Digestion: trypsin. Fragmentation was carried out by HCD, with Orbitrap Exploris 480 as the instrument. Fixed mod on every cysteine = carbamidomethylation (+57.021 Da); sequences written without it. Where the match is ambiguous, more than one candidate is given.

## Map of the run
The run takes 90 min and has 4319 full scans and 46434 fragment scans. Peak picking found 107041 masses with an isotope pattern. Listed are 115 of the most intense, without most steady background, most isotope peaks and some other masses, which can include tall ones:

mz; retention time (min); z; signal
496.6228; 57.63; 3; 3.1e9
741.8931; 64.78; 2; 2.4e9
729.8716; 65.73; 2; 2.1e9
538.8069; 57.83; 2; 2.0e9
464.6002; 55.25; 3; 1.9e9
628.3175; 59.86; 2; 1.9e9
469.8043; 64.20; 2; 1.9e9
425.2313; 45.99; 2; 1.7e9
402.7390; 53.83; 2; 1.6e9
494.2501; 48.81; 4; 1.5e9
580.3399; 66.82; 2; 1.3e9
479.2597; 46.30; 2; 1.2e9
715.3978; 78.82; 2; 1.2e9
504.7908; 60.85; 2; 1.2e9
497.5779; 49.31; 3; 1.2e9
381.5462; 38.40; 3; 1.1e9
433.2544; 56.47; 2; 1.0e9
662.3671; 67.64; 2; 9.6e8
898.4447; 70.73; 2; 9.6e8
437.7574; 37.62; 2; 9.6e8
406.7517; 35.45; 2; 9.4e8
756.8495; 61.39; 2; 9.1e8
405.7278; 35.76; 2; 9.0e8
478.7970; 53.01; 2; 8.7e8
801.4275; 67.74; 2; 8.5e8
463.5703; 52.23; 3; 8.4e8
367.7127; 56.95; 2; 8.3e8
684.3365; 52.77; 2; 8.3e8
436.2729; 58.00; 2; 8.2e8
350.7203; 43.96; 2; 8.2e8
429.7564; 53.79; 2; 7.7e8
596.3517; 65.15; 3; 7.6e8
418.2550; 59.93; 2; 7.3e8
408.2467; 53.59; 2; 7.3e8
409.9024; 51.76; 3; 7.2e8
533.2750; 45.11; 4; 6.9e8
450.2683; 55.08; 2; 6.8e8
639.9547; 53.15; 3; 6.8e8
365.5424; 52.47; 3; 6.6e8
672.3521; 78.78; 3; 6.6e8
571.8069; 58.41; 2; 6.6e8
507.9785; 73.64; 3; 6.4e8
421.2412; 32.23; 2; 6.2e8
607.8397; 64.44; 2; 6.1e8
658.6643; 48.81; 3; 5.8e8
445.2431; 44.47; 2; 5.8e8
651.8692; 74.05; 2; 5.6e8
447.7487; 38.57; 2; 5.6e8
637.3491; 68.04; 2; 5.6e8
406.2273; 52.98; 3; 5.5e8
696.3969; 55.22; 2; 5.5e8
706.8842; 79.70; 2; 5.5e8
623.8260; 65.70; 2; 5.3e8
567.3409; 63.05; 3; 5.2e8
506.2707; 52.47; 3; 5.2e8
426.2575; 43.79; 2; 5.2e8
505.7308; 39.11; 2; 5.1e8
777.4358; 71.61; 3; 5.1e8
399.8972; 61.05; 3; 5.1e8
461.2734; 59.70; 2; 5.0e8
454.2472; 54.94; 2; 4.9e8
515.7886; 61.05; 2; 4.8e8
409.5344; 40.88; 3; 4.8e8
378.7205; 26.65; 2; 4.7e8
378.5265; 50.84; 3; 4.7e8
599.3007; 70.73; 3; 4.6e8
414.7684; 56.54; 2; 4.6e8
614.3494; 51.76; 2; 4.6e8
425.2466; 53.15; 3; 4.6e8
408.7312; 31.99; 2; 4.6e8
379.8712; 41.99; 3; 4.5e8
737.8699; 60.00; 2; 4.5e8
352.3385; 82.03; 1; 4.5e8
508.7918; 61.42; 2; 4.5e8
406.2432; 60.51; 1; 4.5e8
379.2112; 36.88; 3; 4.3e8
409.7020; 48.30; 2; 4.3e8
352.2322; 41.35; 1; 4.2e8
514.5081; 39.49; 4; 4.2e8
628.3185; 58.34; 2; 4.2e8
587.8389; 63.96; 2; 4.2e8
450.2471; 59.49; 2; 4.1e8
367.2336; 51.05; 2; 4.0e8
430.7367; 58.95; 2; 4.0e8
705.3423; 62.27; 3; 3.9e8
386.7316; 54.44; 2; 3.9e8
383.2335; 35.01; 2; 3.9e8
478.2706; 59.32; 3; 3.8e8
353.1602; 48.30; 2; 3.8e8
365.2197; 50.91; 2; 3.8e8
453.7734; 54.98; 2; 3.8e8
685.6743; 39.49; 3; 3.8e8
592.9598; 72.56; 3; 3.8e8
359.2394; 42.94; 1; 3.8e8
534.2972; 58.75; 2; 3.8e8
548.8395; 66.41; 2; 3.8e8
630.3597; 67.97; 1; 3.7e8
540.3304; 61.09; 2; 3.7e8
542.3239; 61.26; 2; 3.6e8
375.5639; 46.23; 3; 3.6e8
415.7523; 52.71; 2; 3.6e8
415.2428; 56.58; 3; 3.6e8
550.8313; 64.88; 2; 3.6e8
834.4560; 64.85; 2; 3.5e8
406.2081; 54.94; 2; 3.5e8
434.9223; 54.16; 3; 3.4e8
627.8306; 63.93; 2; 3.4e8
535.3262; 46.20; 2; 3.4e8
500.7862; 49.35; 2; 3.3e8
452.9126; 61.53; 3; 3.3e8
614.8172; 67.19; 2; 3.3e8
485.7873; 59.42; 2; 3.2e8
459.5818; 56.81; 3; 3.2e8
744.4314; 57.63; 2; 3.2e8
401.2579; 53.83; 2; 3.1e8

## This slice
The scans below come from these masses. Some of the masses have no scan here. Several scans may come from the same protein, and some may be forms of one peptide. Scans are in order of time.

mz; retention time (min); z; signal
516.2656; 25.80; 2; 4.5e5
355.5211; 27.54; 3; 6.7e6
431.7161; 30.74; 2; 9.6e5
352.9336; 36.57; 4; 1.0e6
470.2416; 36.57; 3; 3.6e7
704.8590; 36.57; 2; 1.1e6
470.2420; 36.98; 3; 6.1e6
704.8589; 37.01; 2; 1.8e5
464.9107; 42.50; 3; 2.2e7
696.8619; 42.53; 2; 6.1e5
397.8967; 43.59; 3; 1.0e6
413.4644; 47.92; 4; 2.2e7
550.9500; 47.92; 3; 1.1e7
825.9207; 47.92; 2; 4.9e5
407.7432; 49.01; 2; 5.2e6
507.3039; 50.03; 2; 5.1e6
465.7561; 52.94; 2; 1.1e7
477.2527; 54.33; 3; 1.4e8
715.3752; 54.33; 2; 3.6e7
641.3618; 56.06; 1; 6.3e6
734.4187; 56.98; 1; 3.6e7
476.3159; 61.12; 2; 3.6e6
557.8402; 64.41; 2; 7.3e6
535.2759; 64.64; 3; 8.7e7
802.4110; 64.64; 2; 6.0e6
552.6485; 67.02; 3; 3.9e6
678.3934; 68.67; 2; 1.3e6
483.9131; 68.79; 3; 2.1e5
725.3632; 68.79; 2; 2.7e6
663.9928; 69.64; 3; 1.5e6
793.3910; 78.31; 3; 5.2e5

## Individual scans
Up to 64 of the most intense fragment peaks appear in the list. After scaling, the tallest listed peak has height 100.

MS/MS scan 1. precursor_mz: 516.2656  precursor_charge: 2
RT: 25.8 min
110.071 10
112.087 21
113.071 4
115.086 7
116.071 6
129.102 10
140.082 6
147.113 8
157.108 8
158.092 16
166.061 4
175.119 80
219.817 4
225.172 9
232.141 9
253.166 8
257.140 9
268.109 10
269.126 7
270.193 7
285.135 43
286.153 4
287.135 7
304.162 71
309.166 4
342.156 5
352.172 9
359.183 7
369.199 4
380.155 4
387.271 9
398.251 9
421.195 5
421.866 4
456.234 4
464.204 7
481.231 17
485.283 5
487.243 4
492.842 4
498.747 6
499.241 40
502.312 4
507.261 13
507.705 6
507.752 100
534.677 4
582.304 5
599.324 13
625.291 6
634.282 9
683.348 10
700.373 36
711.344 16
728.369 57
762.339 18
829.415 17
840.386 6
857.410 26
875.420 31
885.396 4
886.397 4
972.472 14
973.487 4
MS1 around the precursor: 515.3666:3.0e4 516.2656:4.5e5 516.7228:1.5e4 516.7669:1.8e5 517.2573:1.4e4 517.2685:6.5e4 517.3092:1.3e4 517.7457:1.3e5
Peptide candidates:
1. RLQSNEER - 0.99
Peak annotations: [(112.09, "imm(R-NH3)"), (157.11, "y1-H2O"), (158.09, "y1-NH3"), (175.12, "y1"), (253.17, "b2-NH3"), (270.19, "b2"), (286.15, "y2-H2O"), (287.14, "y2-NH3"), (304.16, "y2"), (398.25, "b3"), (485.28, "b4"), (507.26, "precursor-H2O²⁺"), (507.75, "precursor-NH3²⁺"), (582.30, "b5-NH3"), (599.32, "b5"), (634.28, "y5"), (700.37, "a6"), (711.34, "b6-NH3"), (728.37, "b6"), (762.34, "y6"), (829.42, "a7"), (840.39, "b7-NH3"), (857.41, "b7"), (875.42, "y7")]

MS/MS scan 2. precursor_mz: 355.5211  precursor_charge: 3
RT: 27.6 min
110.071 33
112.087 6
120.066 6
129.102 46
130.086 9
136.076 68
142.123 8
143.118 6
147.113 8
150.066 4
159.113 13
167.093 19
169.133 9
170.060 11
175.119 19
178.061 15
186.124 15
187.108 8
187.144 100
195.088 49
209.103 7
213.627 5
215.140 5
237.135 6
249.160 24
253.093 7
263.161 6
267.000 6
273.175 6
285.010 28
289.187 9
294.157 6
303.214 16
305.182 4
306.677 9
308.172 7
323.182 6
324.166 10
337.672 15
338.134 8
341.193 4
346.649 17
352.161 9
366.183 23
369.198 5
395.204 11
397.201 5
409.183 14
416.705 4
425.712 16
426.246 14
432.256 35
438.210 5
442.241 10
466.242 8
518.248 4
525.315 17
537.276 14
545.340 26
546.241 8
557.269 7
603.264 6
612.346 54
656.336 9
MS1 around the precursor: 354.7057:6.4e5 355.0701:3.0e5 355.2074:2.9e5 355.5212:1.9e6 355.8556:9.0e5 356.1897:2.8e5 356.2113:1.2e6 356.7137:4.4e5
Peptide candidates: no confident match

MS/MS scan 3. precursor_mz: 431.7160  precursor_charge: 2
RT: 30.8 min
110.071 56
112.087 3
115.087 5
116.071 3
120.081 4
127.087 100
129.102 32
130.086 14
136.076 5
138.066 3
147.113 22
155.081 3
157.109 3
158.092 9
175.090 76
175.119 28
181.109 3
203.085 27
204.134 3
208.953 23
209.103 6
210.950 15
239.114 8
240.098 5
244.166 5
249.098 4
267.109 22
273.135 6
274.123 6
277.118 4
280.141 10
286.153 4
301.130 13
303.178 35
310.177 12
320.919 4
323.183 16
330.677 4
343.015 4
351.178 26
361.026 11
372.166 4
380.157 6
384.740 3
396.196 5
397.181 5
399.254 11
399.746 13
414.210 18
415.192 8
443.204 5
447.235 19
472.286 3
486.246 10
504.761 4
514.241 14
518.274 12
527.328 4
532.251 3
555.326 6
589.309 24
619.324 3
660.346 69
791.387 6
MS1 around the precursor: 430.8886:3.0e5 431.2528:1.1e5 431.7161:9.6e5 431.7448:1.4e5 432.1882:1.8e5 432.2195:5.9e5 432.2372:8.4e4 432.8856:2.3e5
Peptide candidates:
1. AMAAAHYK - 0.99
Peak annotations: [(110.07, "imm(H)"), (129.10, "y1-H2O"), (130.09, "y1-NH3"), (136.08, "imm(Y)"), (147.11, "y1"), (175.09, "a2"), (203.09, "b2"), (274.12, "b3"), (280.14, "internal-AAH"), (310.18, "y2"), (330.68, "y6²⁺"), (351.18, "internal-AAAH"), (372.17, "internal-AHY"), (396.20, "y7²⁺"), (443.20, "internal-AAHY"), (447.24, "y3"), (518.27, "y4"), (589.31, "y5"), (660.35, "y6"), (791.39, "y7")]

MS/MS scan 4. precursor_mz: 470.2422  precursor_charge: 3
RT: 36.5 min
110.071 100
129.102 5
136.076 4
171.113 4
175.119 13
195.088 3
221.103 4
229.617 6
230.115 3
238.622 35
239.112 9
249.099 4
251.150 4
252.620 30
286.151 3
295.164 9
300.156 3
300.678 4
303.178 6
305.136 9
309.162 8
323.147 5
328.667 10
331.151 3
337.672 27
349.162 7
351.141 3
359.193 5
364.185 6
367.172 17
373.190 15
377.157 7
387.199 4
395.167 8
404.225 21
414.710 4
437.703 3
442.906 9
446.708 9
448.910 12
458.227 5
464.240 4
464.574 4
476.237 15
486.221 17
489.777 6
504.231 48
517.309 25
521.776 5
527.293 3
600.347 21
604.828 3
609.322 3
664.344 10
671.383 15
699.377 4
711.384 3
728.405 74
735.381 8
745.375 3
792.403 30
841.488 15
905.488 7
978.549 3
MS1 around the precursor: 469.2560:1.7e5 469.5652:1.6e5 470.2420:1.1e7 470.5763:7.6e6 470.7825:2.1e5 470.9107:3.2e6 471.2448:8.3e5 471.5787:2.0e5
Peptide candidates:
1. HTQHLGAM[Oxidation]LTQR - 0.99
Peak annotations: [(110.07, "imm(H)"), (171.11, "internal-LG"), (175.12, "y1"), (221.10, "b2-H2O"), (230.12, "internal-TQ"), (239.11, "b2"), (251.15, "internal-HL"), (252.62, "b4²⁺"), (286.15, "y2-NH3"), (300.16, "b5-H2O²⁺"), (303.18, "y2"), (309.16, "b5²⁺"), (328.67, "b6-H2O²⁺"), (337.67, "b6²⁺"), (349.16, "b3-H2O"), (359.19, "y6-H2O²⁺"), (364.19, "b7-H2O²⁺"), (367.17, "b3"), (373.19, "b7²⁺"), (387.20, "y3-NH3"), (404.23, "y3"), (437.70, "b8-H2O²⁺"), (446.71, "b8²⁺"), (448.91, "precursor-CH4SO³⁺"), (464.24, "precursor-H2O³⁺"), (464.57, "precursor-H2O³⁺+i"), (476.24, "a4"), (486.22, "b4-H2O"), (489.78, "y9-CH4SO²⁺"), (504.23, "b4"), (517.31, "y4"), (521.78, "y9²⁺"), (600.35, "y5-CH4SO"), (664.34, "y5"), (671.38, "y6-CH4SO"), (728.41, "y7-CH4SO"), (735.38, "y6"), (745.38, "b7"), (792.40, "y7"), (841.49, "y8-CH4SO"), (905.49, "y8"), (978.55, "y9-CH4SO")]

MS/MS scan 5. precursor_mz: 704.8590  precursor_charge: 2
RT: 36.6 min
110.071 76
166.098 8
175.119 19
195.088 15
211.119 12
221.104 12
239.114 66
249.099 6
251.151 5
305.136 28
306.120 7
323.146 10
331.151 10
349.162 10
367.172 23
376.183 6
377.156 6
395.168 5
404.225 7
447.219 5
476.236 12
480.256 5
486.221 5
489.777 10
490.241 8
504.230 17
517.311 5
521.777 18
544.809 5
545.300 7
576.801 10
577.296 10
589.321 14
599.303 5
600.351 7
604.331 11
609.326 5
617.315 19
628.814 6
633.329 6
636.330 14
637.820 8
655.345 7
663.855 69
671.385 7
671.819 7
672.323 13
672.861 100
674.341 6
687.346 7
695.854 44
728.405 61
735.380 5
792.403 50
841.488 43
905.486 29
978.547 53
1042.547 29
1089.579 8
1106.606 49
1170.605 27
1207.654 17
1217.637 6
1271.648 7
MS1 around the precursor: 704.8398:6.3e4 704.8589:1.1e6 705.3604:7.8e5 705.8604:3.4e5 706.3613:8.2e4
The same neutral mass as scan 4, at another charge and at about the same time. Recurring here: that scan's b4, y1, y3, y4, y6, y7, y8 and y9²⁺.
Peptide candidates:
1. HTQHLGAM[Oxidation]LTQR - 0.99
Peak annotations: [(110.07, "imm(H)"), (175.12, "y1"), (211.12, "a2"), (221.10, "b2-H2O"), (239.11, "b2"), (251.15, "internal-HL"), (349.16, "b3-H2O"), (367.17, "b3"), (404.23, "y3"), (476.24, "a4"), (480.26, "internal-TQHL"), (486.22, "b4-H2O"), (489.78, "y9-CH4SO²⁺"), (504.23, "b4"), (517.31, "y4"), (521.78, "y9²⁺"), (576.80, "y10-H2O²⁺"), (577.30, "y10-NH3²⁺"), (589.32, "a5"), (599.30, "b5-H2O"), (600.35, "y5-CH4SO"), (604.33, "y11-CH4SO²⁺"), (617.32, "b5"), (636.33, "y11²⁺"), (671.39, "y6-CH4SO"), (672.86, "precursor-CH4SO²⁺"), (674.34, "b6"), (695.85, "precursor-H2O²⁺"), (728.41, "y7-CH4SO"), (735.38, "y6"), (792.40, "y7"), (841.49, "y8-CH4SO"), (905.49, "y8"), (978.55, "y9-CH4SO"), (1042.55, "y9"), (1106.61, "y10-CH4SO"), (1170.61, "y10"), (1207.65, "y11-CH4SO"), (1271.65, "y11")]

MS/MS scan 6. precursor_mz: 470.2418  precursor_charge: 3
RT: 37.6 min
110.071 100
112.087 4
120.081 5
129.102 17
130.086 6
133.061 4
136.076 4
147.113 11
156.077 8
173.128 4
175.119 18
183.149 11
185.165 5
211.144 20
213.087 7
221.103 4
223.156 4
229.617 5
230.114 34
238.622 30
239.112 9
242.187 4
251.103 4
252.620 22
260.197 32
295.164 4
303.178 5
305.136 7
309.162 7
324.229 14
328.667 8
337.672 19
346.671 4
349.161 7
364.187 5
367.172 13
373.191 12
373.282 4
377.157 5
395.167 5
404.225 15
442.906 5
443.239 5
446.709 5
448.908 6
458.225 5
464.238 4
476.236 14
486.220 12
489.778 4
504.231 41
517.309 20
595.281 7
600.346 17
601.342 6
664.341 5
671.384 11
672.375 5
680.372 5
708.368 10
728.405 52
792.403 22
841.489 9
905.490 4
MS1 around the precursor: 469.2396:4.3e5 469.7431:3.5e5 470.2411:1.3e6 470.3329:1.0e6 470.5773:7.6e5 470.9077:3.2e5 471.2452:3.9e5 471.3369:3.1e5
Same neutral mass as scan 5, at another charge. Recurring here: that scan's b2, b3, b4, y1, y3, y4, y7 and y8.
Peptide candidates:
1. HTQHLGAM[Oxidation]LTQR - 0.99
Peak annotations: [(110.07, "imm(H)"), (112.09, "imm(R-NH3)"), (175.12, "y1"), (221.10, "b2-H2O"), (230.11, "internal-TQ"), (239.11, "b2"), (252.62, "b4²⁺"), (303.18, "y2"), (309.16, "b5²⁺"), (328.67, "b6-H2O²⁺"), (337.67, "b6²⁺"), (349.16, "b3-H2O"), (364.19, "b7-H2O²⁺"), (367.17, "b3"), (373.19, "b7²⁺"), (404.23, "y3"), (446.71, "b8²⁺"), (448.91, "precursor-CH4SO³⁺"), (464.24, "precursor-H2O³⁺"), (476.24, "a4"), (486.22, "b4-H2O"), (504.23, "b4"), (517.31, "y4"), (600.35, "y5-CH4SO"), (664.34, "y5"), (671.38, "y6-CH4SO"), (728.41, "y7-CH4SO"), (792.40, "y7"), (841.49, "y8-CH4SO"), (905.49, "y8")]

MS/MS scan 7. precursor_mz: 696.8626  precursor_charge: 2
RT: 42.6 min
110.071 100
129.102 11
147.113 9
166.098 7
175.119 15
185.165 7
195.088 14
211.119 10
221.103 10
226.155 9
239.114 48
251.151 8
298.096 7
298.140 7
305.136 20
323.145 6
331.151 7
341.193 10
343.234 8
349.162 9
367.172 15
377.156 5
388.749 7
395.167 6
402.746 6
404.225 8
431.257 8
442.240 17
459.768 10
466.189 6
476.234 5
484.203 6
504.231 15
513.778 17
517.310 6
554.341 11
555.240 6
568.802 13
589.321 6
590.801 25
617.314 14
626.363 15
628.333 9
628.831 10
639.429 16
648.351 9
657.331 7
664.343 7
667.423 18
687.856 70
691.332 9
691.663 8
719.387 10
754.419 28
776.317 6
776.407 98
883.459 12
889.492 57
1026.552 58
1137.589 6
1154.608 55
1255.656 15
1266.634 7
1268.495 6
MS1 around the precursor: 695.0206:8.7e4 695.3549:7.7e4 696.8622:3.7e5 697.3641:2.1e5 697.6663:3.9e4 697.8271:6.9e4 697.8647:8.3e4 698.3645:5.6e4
Relative to scan 5, this peptide measures about 15.99 Da lighter. The peaks in common include that scan's b2, b3, b4, b5, y1, y3 and y4. Moved by the same mass, divided by the ion's charge: scan 5's y6 to 719.39, y7 to 776.41, y8 to 889.49, y9 to 1026.55, y9²⁺ to 513.78.
Peptide candidates:
1. HTQHLGAMLTQR - 0.99
Peak annotations: [(110.07, "imm(H)"), (175.12, "y1"), (211.12, "a2"), (221.10, "b2-H2O"), (239.11, "b2"), (251.15, "internal-HL"), (349.16, "b3-H2O"), (367.17, "b3"), (404.23, "y3"), (476.23, "a4"), (504.23, "b4"), (513.78, "y9²⁺"), (517.31, "y4"), (568.80, "y10-H2O²⁺"), (589.32, "a5"), (617.31, "b5"), (628.33, "y11²⁺"), (628.83, "y11²⁺+i"), (648.35, "y5"), (687.86, "precursor-H2O²⁺"), (719.39, "y6"), (776.41, "y7"), (889.49, "y8"), (1026.55, "y9"), (1137.59, "y10-NH3"), (1154.61, "y10"), (1255.66, "y11")]

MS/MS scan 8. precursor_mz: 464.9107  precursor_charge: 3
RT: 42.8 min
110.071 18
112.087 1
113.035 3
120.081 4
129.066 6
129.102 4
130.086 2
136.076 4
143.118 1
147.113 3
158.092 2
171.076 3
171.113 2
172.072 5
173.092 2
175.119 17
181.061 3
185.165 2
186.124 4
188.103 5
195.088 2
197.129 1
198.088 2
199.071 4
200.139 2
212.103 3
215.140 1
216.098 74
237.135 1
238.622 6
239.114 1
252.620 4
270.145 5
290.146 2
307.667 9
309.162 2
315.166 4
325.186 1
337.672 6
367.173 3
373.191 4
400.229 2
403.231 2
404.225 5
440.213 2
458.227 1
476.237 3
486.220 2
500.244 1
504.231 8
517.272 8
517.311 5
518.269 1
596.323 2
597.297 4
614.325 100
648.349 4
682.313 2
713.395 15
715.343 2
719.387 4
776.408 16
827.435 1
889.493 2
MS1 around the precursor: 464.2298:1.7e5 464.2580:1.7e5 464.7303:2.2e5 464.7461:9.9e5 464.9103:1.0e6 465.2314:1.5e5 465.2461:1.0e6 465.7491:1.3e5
Same neutral mass as scan 7, in a different charge state and at about the same time. Recurring here: scan 7's b4, y1, y3, y4, y5, y6, y7 and y8.
Peptide candidates:
1. HTQHLGAMLTQR - 0.99
Peak annotations: [(110.07, "imm(H)"), (112.09, "imm(R-NH3)"), (158.09, "y1-NH3"), (175.12, "y1"), (239.11, "b2"), (252.62, "b4²⁺"), (309.16, "b5²⁺"), (337.67, "b6²⁺"), (367.17, "b3"), (373.19, "b7²⁺"), (404.23, "y3"), (476.24, "a4"), (486.22, "b4-H2O"), (504.23, "b4"), (517.31, "y4"), (648.35, "y5"), (719.39, "y6"), (776.41, "y7"), (889.49, "y8")]

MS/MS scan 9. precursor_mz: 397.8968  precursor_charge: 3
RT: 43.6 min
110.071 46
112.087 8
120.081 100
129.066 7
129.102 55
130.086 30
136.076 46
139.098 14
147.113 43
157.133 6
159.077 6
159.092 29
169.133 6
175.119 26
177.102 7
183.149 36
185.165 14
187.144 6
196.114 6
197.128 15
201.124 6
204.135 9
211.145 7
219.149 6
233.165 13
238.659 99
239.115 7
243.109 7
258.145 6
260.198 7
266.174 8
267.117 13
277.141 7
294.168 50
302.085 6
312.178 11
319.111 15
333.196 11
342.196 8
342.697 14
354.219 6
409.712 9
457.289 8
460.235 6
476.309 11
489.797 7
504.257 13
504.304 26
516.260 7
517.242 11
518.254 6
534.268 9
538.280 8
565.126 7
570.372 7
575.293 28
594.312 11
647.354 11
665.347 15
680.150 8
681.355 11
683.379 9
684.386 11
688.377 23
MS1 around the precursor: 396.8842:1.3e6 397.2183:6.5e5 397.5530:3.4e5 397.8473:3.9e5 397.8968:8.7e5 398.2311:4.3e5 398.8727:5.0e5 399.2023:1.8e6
Peptide candidates:
1. RHPIIAGNWK - 0.99
Peak annotations: [(110.07, "imm(H)"), (112.09, "imm(R-NH3)"), (129.10, "y1-H2O"), (130.09, "y1-NH3"), (147.11, "y1"), (159.09, "imm(W)"), (196.11, "b3²⁺"), (243.11, "internal-AGN"), (266.17, "a2"), (277.14, "b2-NH3"), (294.17, "b2"), (333.20, "y2"), (476.31, "a4"), (504.26, "y4"), (504.30, "b4"), (575.29, "y5"), (688.38, "y6")]

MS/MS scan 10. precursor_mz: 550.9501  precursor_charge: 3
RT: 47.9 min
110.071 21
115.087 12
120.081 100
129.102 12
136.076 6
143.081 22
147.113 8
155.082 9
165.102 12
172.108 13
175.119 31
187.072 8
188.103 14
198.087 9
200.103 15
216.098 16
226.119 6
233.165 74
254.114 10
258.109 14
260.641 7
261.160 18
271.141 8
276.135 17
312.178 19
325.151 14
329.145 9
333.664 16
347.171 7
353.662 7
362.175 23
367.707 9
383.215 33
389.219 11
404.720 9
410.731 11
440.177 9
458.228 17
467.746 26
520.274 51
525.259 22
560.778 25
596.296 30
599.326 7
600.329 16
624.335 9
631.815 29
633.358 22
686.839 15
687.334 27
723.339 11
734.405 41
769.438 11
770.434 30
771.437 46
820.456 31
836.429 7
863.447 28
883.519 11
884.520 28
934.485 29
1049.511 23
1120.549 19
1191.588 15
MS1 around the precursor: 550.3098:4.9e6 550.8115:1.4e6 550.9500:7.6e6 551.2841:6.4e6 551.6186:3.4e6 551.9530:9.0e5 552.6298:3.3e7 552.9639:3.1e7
Peptide candidates:
1. LFQAAADAETLHAHR - 0.99
Peak annotations: [(110.07, "imm(H)"), (115.09, "internal-AA-CO"), (120.08, "imm(F)"), (143.08, "internal-AA"), (172.11, "internal-QA-CO"), (175.12, "y1"), (187.07, "internal-AD"), (200.10, "internal-QA"), (233.17, "a2"), (258.11, "internal-AAD"), (260.64, "y4²⁺"), (261.16, "b2"), (271.14, "internal-QAA"), (276.14, "internal-FQ"), (312.18, "y2"), (329.15, "internal-AAAD"), (347.17, "internal-FQA"), (367.71, "y6²⁺"), (383.22, "y3"), (389.22, "b3"), (467.75, "y8²⁺"), (520.27, "y4"), (525.26, "y9²⁺"), (560.78, "y10²⁺"), (596.30, "y11²⁺"), (631.82, "y12²⁺"), (633.36, "y5"), (686.84, "y13-H2O²⁺"), (687.33, "y13-NH3²⁺"), (734.41, "y6"), (863.45, "y7"), (934.49, "y8"), (1049.51, "y9"), (1120.55, "y10"), (1191.59, "y11")]

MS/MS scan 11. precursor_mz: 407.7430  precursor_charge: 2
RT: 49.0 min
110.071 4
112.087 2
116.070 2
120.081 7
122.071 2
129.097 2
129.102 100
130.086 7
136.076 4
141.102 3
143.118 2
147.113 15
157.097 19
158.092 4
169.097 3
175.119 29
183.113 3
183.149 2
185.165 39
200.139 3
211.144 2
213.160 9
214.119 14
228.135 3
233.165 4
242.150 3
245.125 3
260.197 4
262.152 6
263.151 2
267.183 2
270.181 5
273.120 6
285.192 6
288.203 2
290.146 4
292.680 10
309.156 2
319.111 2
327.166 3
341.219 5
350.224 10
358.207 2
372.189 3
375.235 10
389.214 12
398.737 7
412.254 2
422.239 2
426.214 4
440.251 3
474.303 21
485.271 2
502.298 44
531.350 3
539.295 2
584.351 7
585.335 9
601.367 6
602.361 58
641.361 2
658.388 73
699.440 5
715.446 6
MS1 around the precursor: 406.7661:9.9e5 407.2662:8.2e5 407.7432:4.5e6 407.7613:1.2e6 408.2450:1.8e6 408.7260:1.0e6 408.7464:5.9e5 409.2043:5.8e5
Peptide candidates:
1. VVNIVDR - 0.30
2. VNVVDIR - 0.25
3. VNVVDLR - 0.25
Peak annotations, assuming the first: [(112.09, "imm(R-NH3)"), (158.09, "y1-NH3"), (175.12, "y1"), (273.12, "y2-NH3"), (285.19, "a3"), (290.15, "y2"), (358.21, "y6²⁺"), (372.19, "y3-NH3"), (389.21, "y3"), (398.74, "precursor-H2O²⁺"), (485.27, "y4-NH3"), (502.30, "y4")]

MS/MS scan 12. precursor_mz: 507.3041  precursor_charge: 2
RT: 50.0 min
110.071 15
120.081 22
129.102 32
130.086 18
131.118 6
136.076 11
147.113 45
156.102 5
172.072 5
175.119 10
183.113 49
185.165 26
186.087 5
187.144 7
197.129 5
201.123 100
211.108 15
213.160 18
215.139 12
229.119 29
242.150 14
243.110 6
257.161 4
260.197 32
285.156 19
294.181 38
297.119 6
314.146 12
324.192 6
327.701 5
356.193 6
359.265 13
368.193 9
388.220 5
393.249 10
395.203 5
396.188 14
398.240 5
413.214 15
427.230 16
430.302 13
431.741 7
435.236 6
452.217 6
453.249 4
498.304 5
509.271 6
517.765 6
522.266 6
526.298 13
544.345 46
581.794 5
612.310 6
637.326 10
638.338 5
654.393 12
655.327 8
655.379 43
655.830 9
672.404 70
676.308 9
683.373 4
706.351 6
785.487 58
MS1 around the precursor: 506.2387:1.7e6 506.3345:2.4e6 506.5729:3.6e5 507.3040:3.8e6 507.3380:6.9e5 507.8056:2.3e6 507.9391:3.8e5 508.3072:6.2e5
Peptide candidates:
1. EVIQNAVLK - 0.99
Peak annotations: [(129.10, "y1-H2O"), (130.09, "y1-NH3"), (147.11, "y1"), (185.17, "internal-VI-CO"), (186.09, "internal-NA"), (201.12, "a2"), (211.11, "b2-H2O"), (213.16, "internal-VI"), (229.12, "b2"), (242.15, "internal-IQ"), (243.11, "internal-QN"), (260.20, "y2"), (285.16, "internal-NAV"), (314.15, "internal-QNA"), (324.19, "b3-H2O"), (356.19, "internal-IQN"), (359.27, "y3"), (393.25, "y7²⁺"), (398.24, "internal-NAVL"), (413.21, "internal-QNAV"), (427.23, "internal-IQNA"), (430.30, "y4"), (544.35, "y5"), (637.33, "b6-H2O"), (655.38, "y6-NH3"), (672.40, "y6"), (785.49, "y7")]

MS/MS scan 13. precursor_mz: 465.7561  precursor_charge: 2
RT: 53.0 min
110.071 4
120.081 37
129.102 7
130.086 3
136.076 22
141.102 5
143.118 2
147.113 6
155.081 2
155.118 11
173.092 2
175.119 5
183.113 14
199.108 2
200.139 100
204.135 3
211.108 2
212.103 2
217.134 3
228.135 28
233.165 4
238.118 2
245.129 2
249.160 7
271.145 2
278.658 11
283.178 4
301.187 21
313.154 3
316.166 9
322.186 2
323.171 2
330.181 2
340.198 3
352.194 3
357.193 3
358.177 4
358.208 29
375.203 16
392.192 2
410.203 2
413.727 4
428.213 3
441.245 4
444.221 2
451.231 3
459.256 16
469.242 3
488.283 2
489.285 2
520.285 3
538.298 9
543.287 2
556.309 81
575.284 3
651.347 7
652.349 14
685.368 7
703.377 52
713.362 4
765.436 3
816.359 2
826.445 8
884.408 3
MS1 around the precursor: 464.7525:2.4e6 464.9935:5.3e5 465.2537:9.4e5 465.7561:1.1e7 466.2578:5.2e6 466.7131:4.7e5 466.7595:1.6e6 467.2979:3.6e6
Peptide candidates:
1. NLFPTGPGK - 0.99
Peak annotations: [(120.08, "imm(F)"), (129.10, "y1-H2O"), (130.09, "y1-NH3"), (147.11, "y1"), (155.08, "internal-GP"), (199.11, "internal-PT"), (200.14, "a2"), (204.14, "y2"), (211.11, "b2-NH3"), (212.10, "internal-GPG"), (217.13, "internal-FP-CO"), (228.14, "b2"), (245.13, "internal-FP"), (278.66, "y6²⁺"), (283.18, "y3-H2O"), (301.19, "y3"), (340.20, "y4-H2O"), (352.19, "y7²⁺"), (357.19, "b3-H2O"), (358.18, "b3-NH3"), (358.21, "y4"), (375.20, "b3"), (410.20, "internal-PTGPG"), (441.25, "y5-H2O"), (459.26, "y5"), (538.30, "y6-H2O"), (556.31, "y6"), (685.37, "y7-H2O"), (703.38, "y7")]

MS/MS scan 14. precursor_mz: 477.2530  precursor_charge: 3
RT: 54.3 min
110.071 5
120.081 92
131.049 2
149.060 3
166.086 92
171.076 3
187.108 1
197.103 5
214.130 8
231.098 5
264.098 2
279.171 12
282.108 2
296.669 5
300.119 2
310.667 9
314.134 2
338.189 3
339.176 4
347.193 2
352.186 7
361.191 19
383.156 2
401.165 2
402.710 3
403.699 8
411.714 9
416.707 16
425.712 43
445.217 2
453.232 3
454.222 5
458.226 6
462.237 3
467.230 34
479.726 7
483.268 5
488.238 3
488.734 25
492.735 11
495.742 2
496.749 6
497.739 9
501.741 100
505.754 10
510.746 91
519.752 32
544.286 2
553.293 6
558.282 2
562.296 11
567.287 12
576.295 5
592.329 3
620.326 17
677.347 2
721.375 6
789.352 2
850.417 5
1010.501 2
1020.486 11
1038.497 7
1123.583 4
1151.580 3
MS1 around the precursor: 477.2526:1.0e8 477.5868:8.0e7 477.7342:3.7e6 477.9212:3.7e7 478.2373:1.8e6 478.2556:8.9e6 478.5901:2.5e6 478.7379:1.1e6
Peptide candidates:
1. GRPATHTETSILF - 0.99
Peak annotations: [(110.07, "imm(H)"), (120.08, "imm(F)"), (166.09, "y1"), (197.10, "b2-NH3"), (214.13, "b2"), (231.10, "internal-TE"), (279.17, "y2"), (310.67, "b6²⁺"), (352.19, "b7-H2O²⁺"), (361.19, "b7²⁺"), (416.71, "b8-H2O²⁺"), (425.71, "b8²⁺"), (467.23, "b9-H2O²⁺"), (483.27, "b5"), (510.75, "b10-H2O²⁺"), (519.75, "b10²⁺"), (567.29, "b11-H2O²⁺"), (576.30, "b11²⁺"), (592.33, "a6"), (620.33, "b6"), (721.38, "b7"), (850.42, "b8"), (1010.50, "a10"), (1020.49, "b10-H2O"), (1038.50, "b10"), (1123.58, "a11"), (1151.58, "b11")]

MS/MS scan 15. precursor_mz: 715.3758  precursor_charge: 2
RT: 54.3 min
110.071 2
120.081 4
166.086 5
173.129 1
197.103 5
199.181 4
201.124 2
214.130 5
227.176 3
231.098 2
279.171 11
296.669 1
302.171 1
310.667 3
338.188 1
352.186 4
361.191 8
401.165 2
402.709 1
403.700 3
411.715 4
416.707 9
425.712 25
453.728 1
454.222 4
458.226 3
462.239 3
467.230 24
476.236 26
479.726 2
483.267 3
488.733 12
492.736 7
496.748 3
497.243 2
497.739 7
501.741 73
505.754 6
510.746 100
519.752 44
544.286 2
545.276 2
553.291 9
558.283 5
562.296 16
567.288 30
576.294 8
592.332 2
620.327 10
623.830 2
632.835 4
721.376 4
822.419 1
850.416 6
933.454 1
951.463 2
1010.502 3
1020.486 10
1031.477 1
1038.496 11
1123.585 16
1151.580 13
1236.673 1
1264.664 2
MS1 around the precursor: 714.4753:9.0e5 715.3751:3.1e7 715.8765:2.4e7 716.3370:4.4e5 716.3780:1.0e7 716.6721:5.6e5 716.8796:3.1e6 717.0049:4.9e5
Same neutral mass as scan 14, at another charge and at about the same time. Recurring here: that scan's b8, b8²⁺, b10, b10²⁺, b11, b11²⁺, y1 and y2.
Peptide candidates:
1. GRPATHTETSILF - 0.99
Peak annotations: [(110.07, "imm(H)"), (120.08, "imm(F)"), (166.09, "y1"), (173.13, "internal-SI-CO"), (197.10, "b2-NH3"), (199.18, "internal-IL-CO"), (201.12, "internal-SI"), (214.13, "b2"), (227.18, "internal-IL"), (231.10, "internal-TE"), (279.17, "y2"), (302.17, "internal-TSI"), (310.67, "b6²⁺"), (352.19, "b7-H2O²⁺"), (361.19, "b7²⁺"), (416.71, "b8-H2O²⁺"), (425.71, "b8²⁺"), (467.23, "b9-H2O²⁺"), (476.24, "b9²⁺"), (483.27, "b5"), (510.75, "b10-H2O²⁺"), (519.75, "b10²⁺"), (567.29, "b11-H2O²⁺"), (576.29, "b11²⁺"), (592.33, "a6"), (620.33, "b6"), (623.83, "b12-H2O²⁺"), (632.84, "b12²⁺"), (721.38, "b7"), (822.42, "a8"), (850.42, "b8"), (933.45, "b9-H2O"), (951.46, "b9"), (1010.50, "a10"), (1020.49, "b10-H2O"), (1038.50, "b10"), (1123.59, "a11"), (1151.58, "b11"), (1236.67, "a12"), (1264.66, "b12")]

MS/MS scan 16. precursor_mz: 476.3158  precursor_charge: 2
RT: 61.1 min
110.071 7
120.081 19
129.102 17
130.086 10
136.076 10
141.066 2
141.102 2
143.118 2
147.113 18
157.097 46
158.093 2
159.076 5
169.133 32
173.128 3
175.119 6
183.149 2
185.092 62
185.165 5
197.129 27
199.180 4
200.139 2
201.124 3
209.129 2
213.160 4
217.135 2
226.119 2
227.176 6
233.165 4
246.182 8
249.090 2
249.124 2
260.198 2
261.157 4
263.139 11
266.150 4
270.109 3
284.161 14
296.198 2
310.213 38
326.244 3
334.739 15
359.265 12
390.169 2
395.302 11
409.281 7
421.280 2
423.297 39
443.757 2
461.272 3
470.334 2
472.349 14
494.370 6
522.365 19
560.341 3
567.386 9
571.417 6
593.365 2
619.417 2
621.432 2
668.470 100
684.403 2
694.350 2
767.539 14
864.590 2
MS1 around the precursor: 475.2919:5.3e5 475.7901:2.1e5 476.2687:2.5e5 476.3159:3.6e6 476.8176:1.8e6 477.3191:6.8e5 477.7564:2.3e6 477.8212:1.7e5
Peptide candidates:
1. SPVPVLLVK - 0.99
Peak annotations: [(129.10, "y1-H2O"), (130.09, "y1-NH3"), (147.11, "y1"), (157.10, "a2"), (169.13, "internal-PV-CO"), (185.09, "b2"), (185.17, "internal-VL-CO"), (197.13, "internal-PV"), (199.18, "internal-LL-CO"), (213.16, "internal-VL"), (227.18, "internal-LL"), (246.18, "y2"), (266.15, "b3-H2O"), (284.16, "b3"), (296.20, "internal-VPV"), (310.21, "internal-PVL"), (326.24, "internal-VLL"), (334.74, "y6²⁺"), (359.27, "y3"), (409.28, "internal-VPVL"), (423.30, "internal-PVLL"), (472.35, "y4"), (522.37, "internal-PVLLV"), (571.42, "y5"), (593.37, "b6"), (619.42, "internal-PVPVLL"), (668.47, "y6"), (767.54, "y7"), (864.59, "y8")]

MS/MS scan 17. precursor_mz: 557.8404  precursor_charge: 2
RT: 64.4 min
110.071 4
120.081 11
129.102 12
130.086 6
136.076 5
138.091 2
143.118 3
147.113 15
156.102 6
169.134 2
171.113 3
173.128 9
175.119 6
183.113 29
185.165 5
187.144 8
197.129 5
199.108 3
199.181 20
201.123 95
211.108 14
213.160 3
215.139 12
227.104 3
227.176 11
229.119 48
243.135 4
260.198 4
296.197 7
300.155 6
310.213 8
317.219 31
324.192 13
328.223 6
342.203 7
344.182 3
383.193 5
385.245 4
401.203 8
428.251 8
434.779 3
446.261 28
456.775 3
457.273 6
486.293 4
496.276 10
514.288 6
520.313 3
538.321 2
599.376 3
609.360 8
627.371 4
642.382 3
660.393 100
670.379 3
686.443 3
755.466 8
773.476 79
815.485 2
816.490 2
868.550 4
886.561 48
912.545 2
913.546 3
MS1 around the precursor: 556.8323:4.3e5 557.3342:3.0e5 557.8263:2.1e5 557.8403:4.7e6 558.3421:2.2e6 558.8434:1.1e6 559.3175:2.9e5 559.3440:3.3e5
Peptide candidates:
1. EVILTIEGLK - 0.99
Peak annotations: [(129.10, "y1-H2O"), (130.09, "y1-NH3"), (143.12, "internal-GL-CO"), (147.11, "y1"), (171.11, "internal-GL"), (185.17, "internal-VI-CO"), (187.14, "internal-LT-CO"), (197.13, "internal-LT-H2O"), (199.18, "internal-IL-CO"), (201.12, "a2"), (211.11, "b2-H2O"), (213.16, "internal-VI"), (215.14, "internal-LT"), (227.18, "internal-IL"), (229.12, "b2"), (243.14, "internal-IE"), (260.20, "y2"), (300.16, "internal-IEG"), (310.21, "internal-ILT-H2O"), (317.22, "y3"), (324.19, "b3-H2O"), (328.22, "internal-ILT"), (342.20, "b3"), (344.18, "internal-TIE"), (401.20, "internal-TIEG"), (428.25, "y4-H2O"), (434.78, "y8-H2O²⁺"), (446.26, "y4"), (538.32, "b5-H2O"), (642.38, "y6-H2O"), (660.39, "y6"), (755.47, "y7-H2O"), (773.48, "y7"), (868.55, "y8-H2O"), (886.56, "y8")]

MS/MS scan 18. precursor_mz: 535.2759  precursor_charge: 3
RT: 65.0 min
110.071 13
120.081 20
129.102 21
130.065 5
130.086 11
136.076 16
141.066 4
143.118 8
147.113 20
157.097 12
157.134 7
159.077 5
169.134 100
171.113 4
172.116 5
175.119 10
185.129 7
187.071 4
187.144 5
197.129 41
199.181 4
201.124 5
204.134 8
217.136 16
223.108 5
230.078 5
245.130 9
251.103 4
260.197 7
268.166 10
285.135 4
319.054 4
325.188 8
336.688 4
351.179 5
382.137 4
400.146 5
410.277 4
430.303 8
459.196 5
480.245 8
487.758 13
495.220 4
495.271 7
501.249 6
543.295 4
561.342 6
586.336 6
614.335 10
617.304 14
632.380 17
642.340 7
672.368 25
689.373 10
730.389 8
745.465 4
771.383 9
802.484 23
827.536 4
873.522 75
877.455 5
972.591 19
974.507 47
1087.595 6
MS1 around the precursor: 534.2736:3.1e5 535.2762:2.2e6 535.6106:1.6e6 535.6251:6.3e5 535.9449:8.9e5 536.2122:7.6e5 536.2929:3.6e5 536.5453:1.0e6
Peptide candidates:
1. VGGDSTLPFLHFEGK - 0.99
Peak annotations: [(110.07, "imm(H)"), (120.08, "imm(F)"), (129.10, "a2"), (130.09, "y1-NH3"), (147.11, "y1"), (157.10, "b2"), (204.13, "y2"), (230.08, "internal-GGD"), (480.25, "y4"), (487.76, "y8²⁺"), (495.27, "internal-PFLH"), (617.30, "y5"), (642.34, "internal-PFLHF"), (730.39, "y6"), (771.38, "internal-PFLHFE"), (877.46, "y7"), (974.51, "y8"), (1087.60, "y9")]

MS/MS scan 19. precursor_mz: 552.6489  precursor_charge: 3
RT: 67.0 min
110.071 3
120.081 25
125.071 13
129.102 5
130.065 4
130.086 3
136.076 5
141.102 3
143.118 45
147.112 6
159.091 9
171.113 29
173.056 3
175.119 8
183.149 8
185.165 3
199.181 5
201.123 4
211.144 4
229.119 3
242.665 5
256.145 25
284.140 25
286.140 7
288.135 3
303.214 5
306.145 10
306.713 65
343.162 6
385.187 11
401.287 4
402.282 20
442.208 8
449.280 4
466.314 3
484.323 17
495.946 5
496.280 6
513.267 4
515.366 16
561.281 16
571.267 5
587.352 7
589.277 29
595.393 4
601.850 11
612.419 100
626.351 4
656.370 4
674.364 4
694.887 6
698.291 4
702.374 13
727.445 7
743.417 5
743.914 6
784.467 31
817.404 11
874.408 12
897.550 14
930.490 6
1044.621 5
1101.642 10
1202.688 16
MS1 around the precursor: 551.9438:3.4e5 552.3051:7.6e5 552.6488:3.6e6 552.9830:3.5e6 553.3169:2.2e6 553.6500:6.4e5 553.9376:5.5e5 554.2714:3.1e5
Peptide candidates:
1. VAPWTGFLGDPIVRK - 0.99
Peak annotations: [(120.08, "imm(F)"), (129.10, "y1-H2O"), (130.09, "y1-NH3"), (143.12, "a2"), (147.11, "y1"), (159.09, "imm(W)"), (171.11, "b2"), (173.06, "internal-GD"), (183.15, "internal-PI-CO"), (211.14, "internal-PI"), (256.15, "internal-PW-CO"), (284.14, "internal-PW"), (286.14, "internal-LGD"), (288.14, "internal-WT"), (303.21, "y2"), (306.15, "internal-TGF"), (306.71, "y5²⁺"), (385.19, "internal-PWT"), (402.28, "y3"), (442.21, "internal-PWTG"), (449.28, "y8²⁺"), (466.31, "internal-PIVR"), (495.95, "y13³⁺"), (496.28, "y13³⁺+i"), (515.37, "y4"), (589.28, "internal-PWTGF"), (595.39, "y5-NH3"), (601.85, "y11²⁺"), (612.42, "y5"), (694.89, "y12²⁺"), (727.45, "y6"), (743.42, "y13²⁺"), (743.91, "y13²⁺+i"), (784.47, "y7"), (897.55, "y8"), (1044.62, "y9"), (1101.64, "y10"), (1202.69, "y11")]
Probably co-isolated: AVVQDIVLDNGELLR, charge 3, m/z 551.98; its peaks: y1 175.12, y3 401.29, b5 513.27, y5 587.35, b6 626.35

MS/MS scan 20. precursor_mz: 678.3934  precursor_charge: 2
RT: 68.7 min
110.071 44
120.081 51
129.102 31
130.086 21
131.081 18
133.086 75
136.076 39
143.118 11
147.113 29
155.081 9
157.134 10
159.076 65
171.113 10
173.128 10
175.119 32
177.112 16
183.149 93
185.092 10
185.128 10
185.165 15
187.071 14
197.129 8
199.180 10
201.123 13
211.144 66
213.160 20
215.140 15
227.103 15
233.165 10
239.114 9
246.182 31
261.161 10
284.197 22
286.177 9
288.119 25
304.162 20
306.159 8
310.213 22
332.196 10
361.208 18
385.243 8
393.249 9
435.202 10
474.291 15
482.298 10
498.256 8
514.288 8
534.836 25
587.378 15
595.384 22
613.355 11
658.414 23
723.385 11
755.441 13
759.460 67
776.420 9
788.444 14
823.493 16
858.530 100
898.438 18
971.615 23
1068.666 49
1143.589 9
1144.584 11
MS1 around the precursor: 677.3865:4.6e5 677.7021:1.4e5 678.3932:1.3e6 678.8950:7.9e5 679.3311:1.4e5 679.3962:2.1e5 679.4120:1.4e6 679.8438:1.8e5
Peptide candidates:
1. TGEPIVTALIDVK - 0.99
Peak annotations: [(129.10, "y1-H2O"), (130.09, "y1-NH3"), (131.08, "a2"), (147.11, "y1"), (159.08, "b2"), (246.18, "y2"), (286.18, "internal-TAL"), (288.12, "b3"), (310.21, "internal-PIV"), (361.21, "y3"), (385.24, "internal-IVTA"), (474.29, "y4"), (482.30, "internal-PIVTA"), (498.26, "b5"), (534.84, "y10²⁺"), (587.38, "y5"), (595.38, "internal-PIVTAL"), (658.41, "y6"), (759.46, "y7"), (858.53, "y8"), (971.62, "y9"), (1068.67, "y10")]

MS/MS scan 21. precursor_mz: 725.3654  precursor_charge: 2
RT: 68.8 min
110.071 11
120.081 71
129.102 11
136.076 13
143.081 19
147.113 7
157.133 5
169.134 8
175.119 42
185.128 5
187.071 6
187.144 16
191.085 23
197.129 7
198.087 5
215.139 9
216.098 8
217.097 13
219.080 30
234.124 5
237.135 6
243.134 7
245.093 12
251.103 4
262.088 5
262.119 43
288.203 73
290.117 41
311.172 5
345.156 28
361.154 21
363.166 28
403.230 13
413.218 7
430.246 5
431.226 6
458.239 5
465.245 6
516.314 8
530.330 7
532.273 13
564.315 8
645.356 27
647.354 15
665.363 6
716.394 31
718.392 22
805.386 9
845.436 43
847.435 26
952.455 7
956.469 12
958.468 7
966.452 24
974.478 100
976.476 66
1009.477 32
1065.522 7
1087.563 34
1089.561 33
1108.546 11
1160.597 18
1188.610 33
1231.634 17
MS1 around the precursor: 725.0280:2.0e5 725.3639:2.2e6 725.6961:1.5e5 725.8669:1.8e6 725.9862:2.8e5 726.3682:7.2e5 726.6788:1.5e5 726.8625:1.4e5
Peptide candidates:
1. FNTIEEAIEDIR - 0.99
Peak annotations: [(120.08, "imm(F)"), (157.13, "internal-AI-CO"), (175.12, "y1"), (185.13, "internal-AI"), (187.14, "internal-TI-CO"), (197.13, "internal-TI-H2O"), (198.09, "internal-NT-H2O"), (215.14, "internal-TI"), (216.10, "internal-NT"), (234.12, "a2"), (243.13, "internal-IE"), (245.09, "b2-NH3"), (262.12, "b2"), (288.20, "y2"), (345.16, "b3-H2O"), (363.17, "b3"), (403.23, "y3"), (458.24, "b4-H2O"), (532.27, "y4"), (645.36, "y5"), (716.39, "y6"), (845.44, "y7"), (956.47, "y8-H2O"), (974.48, "y8"), (1087.56, "y9"), (1188.61, "y10")]

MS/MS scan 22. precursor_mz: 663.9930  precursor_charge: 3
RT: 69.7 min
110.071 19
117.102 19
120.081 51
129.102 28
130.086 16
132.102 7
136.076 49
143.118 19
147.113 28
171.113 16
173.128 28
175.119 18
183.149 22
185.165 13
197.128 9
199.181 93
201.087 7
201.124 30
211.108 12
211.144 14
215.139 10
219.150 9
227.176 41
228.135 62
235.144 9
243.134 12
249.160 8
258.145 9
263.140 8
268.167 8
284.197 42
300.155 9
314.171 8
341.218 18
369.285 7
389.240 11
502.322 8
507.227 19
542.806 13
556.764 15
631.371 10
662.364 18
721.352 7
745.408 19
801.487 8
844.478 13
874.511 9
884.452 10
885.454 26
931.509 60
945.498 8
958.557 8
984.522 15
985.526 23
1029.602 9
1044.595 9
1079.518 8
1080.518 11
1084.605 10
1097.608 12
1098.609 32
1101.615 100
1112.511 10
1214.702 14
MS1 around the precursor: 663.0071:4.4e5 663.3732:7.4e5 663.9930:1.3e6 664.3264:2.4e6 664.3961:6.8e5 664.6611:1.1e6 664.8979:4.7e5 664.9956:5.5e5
Peptide candidates:
1. TLDSSYDKTTIDFNELK - 0.45
Peak annotations: [(120.08, "imm(F)"), (129.10, "y1-H2O"), (130.09, "y1-NH3"), (136.08, "imm(Y)"), (147.11, "y1"), (197.13, "b2-H2O"), (215.14, "b2"), (389.24, "y3"), (556.76, "b10²⁺"), (1112.51, "b10")]

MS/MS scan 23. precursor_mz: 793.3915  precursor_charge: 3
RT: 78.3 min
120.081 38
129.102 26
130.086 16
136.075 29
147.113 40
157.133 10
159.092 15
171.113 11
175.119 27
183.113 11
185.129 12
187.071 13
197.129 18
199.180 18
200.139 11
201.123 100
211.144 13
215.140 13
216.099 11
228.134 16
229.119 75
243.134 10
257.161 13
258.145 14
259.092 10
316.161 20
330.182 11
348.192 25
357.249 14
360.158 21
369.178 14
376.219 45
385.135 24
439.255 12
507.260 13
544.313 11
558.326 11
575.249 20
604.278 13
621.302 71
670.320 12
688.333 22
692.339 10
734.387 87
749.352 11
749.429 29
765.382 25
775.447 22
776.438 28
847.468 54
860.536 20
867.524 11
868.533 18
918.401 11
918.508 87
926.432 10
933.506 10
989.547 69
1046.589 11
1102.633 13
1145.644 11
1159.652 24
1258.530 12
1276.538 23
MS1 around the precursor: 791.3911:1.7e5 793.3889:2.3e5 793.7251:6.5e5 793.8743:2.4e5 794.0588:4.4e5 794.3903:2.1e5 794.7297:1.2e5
Peptide candidates:
1. DLMSAGLGSEEEGLAALLNMTQK - 0.99
Peak annotations: [(129.10, "y1-H2O"), (130.09, "y1-NH3"), (147.11, "y1"), (157.13, "internal-LA-CO"), (171.11, "internal-GL"), (185.13, "internal-LA"), (187.07, "internal-EG"), (200.14, "internal-LN-CO"), (201.12, "a2"), (216.10, "internal-SAG"), (228.13, "internal-LN"), (229.12, "b2"), (257.16, "y2-H2O"), (258.15, "y2-NH3"), (259.09, "internal-EE"), (360.16, "b3"), (376.22, "y3"), (507.26, "y4"), (575.25, "b6"), (604.28, "y5-NH3"), (621.30, "y5"), (670.32, "b7-H2O"), (688.33, "b7"), (734.39, "y6"), (765.38, "y14-NH3²⁺"), (847.47, "y7"), (918.51, "y8"), (989.55, "y9"), (1102.63, "y10"), (1159.65, "y11"), (1258.53, "b13-H2O"), (1276.54, "b13")]

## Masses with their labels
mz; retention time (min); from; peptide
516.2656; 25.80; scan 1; RLQSNEER
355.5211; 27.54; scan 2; no label
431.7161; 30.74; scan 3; AMAAAHYK
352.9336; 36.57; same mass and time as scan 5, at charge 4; HTQHLGAM[Oxidation]LTQR
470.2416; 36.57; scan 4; HTQHLGAM[Oxidation]LTQR
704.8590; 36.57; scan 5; HTQHLGAM[Oxidation]LTQR
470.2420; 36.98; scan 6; HTQHLGAM[Oxidation]LTQR
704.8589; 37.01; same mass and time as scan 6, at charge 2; HTQHLGAM[Oxidation]LTQR
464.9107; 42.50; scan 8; HTQHLGAMLTQR
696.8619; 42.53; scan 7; HTQHLGAMLTQR
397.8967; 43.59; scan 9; RHPIIAGNWK
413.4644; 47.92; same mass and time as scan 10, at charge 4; LFQAAADAETLHAHR
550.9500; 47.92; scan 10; LFQAAADAETLHAHR
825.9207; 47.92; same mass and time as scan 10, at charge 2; LFQAAADAETLHAHR
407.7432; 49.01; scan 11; VVNIVDR (only a guess)
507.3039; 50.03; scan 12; EVIQNAVLK
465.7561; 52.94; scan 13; NLFPTGPGK
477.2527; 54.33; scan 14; GRPATHTETSILF
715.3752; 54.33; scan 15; GRPATHTETSILF
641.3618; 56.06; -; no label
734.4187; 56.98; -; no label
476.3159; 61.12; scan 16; SPVPVLLVK
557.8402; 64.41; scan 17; EVILTIEGLK
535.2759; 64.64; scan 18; VGGDSTLPFLHFEGK
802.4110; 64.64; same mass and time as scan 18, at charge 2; VGGDSTLPFLHFEGK
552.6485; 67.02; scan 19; VAPWTGFLGDPIVRK
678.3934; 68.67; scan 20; TGEPIVTALIDVK
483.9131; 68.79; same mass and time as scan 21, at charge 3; FNTIEEAIEDIR
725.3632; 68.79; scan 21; FNTIEEAIEDIR
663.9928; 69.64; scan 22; TLDSSYDKTTIDFNELK (only a guess)
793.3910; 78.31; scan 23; DLMSAGLGSEEEGLAALLNMTQK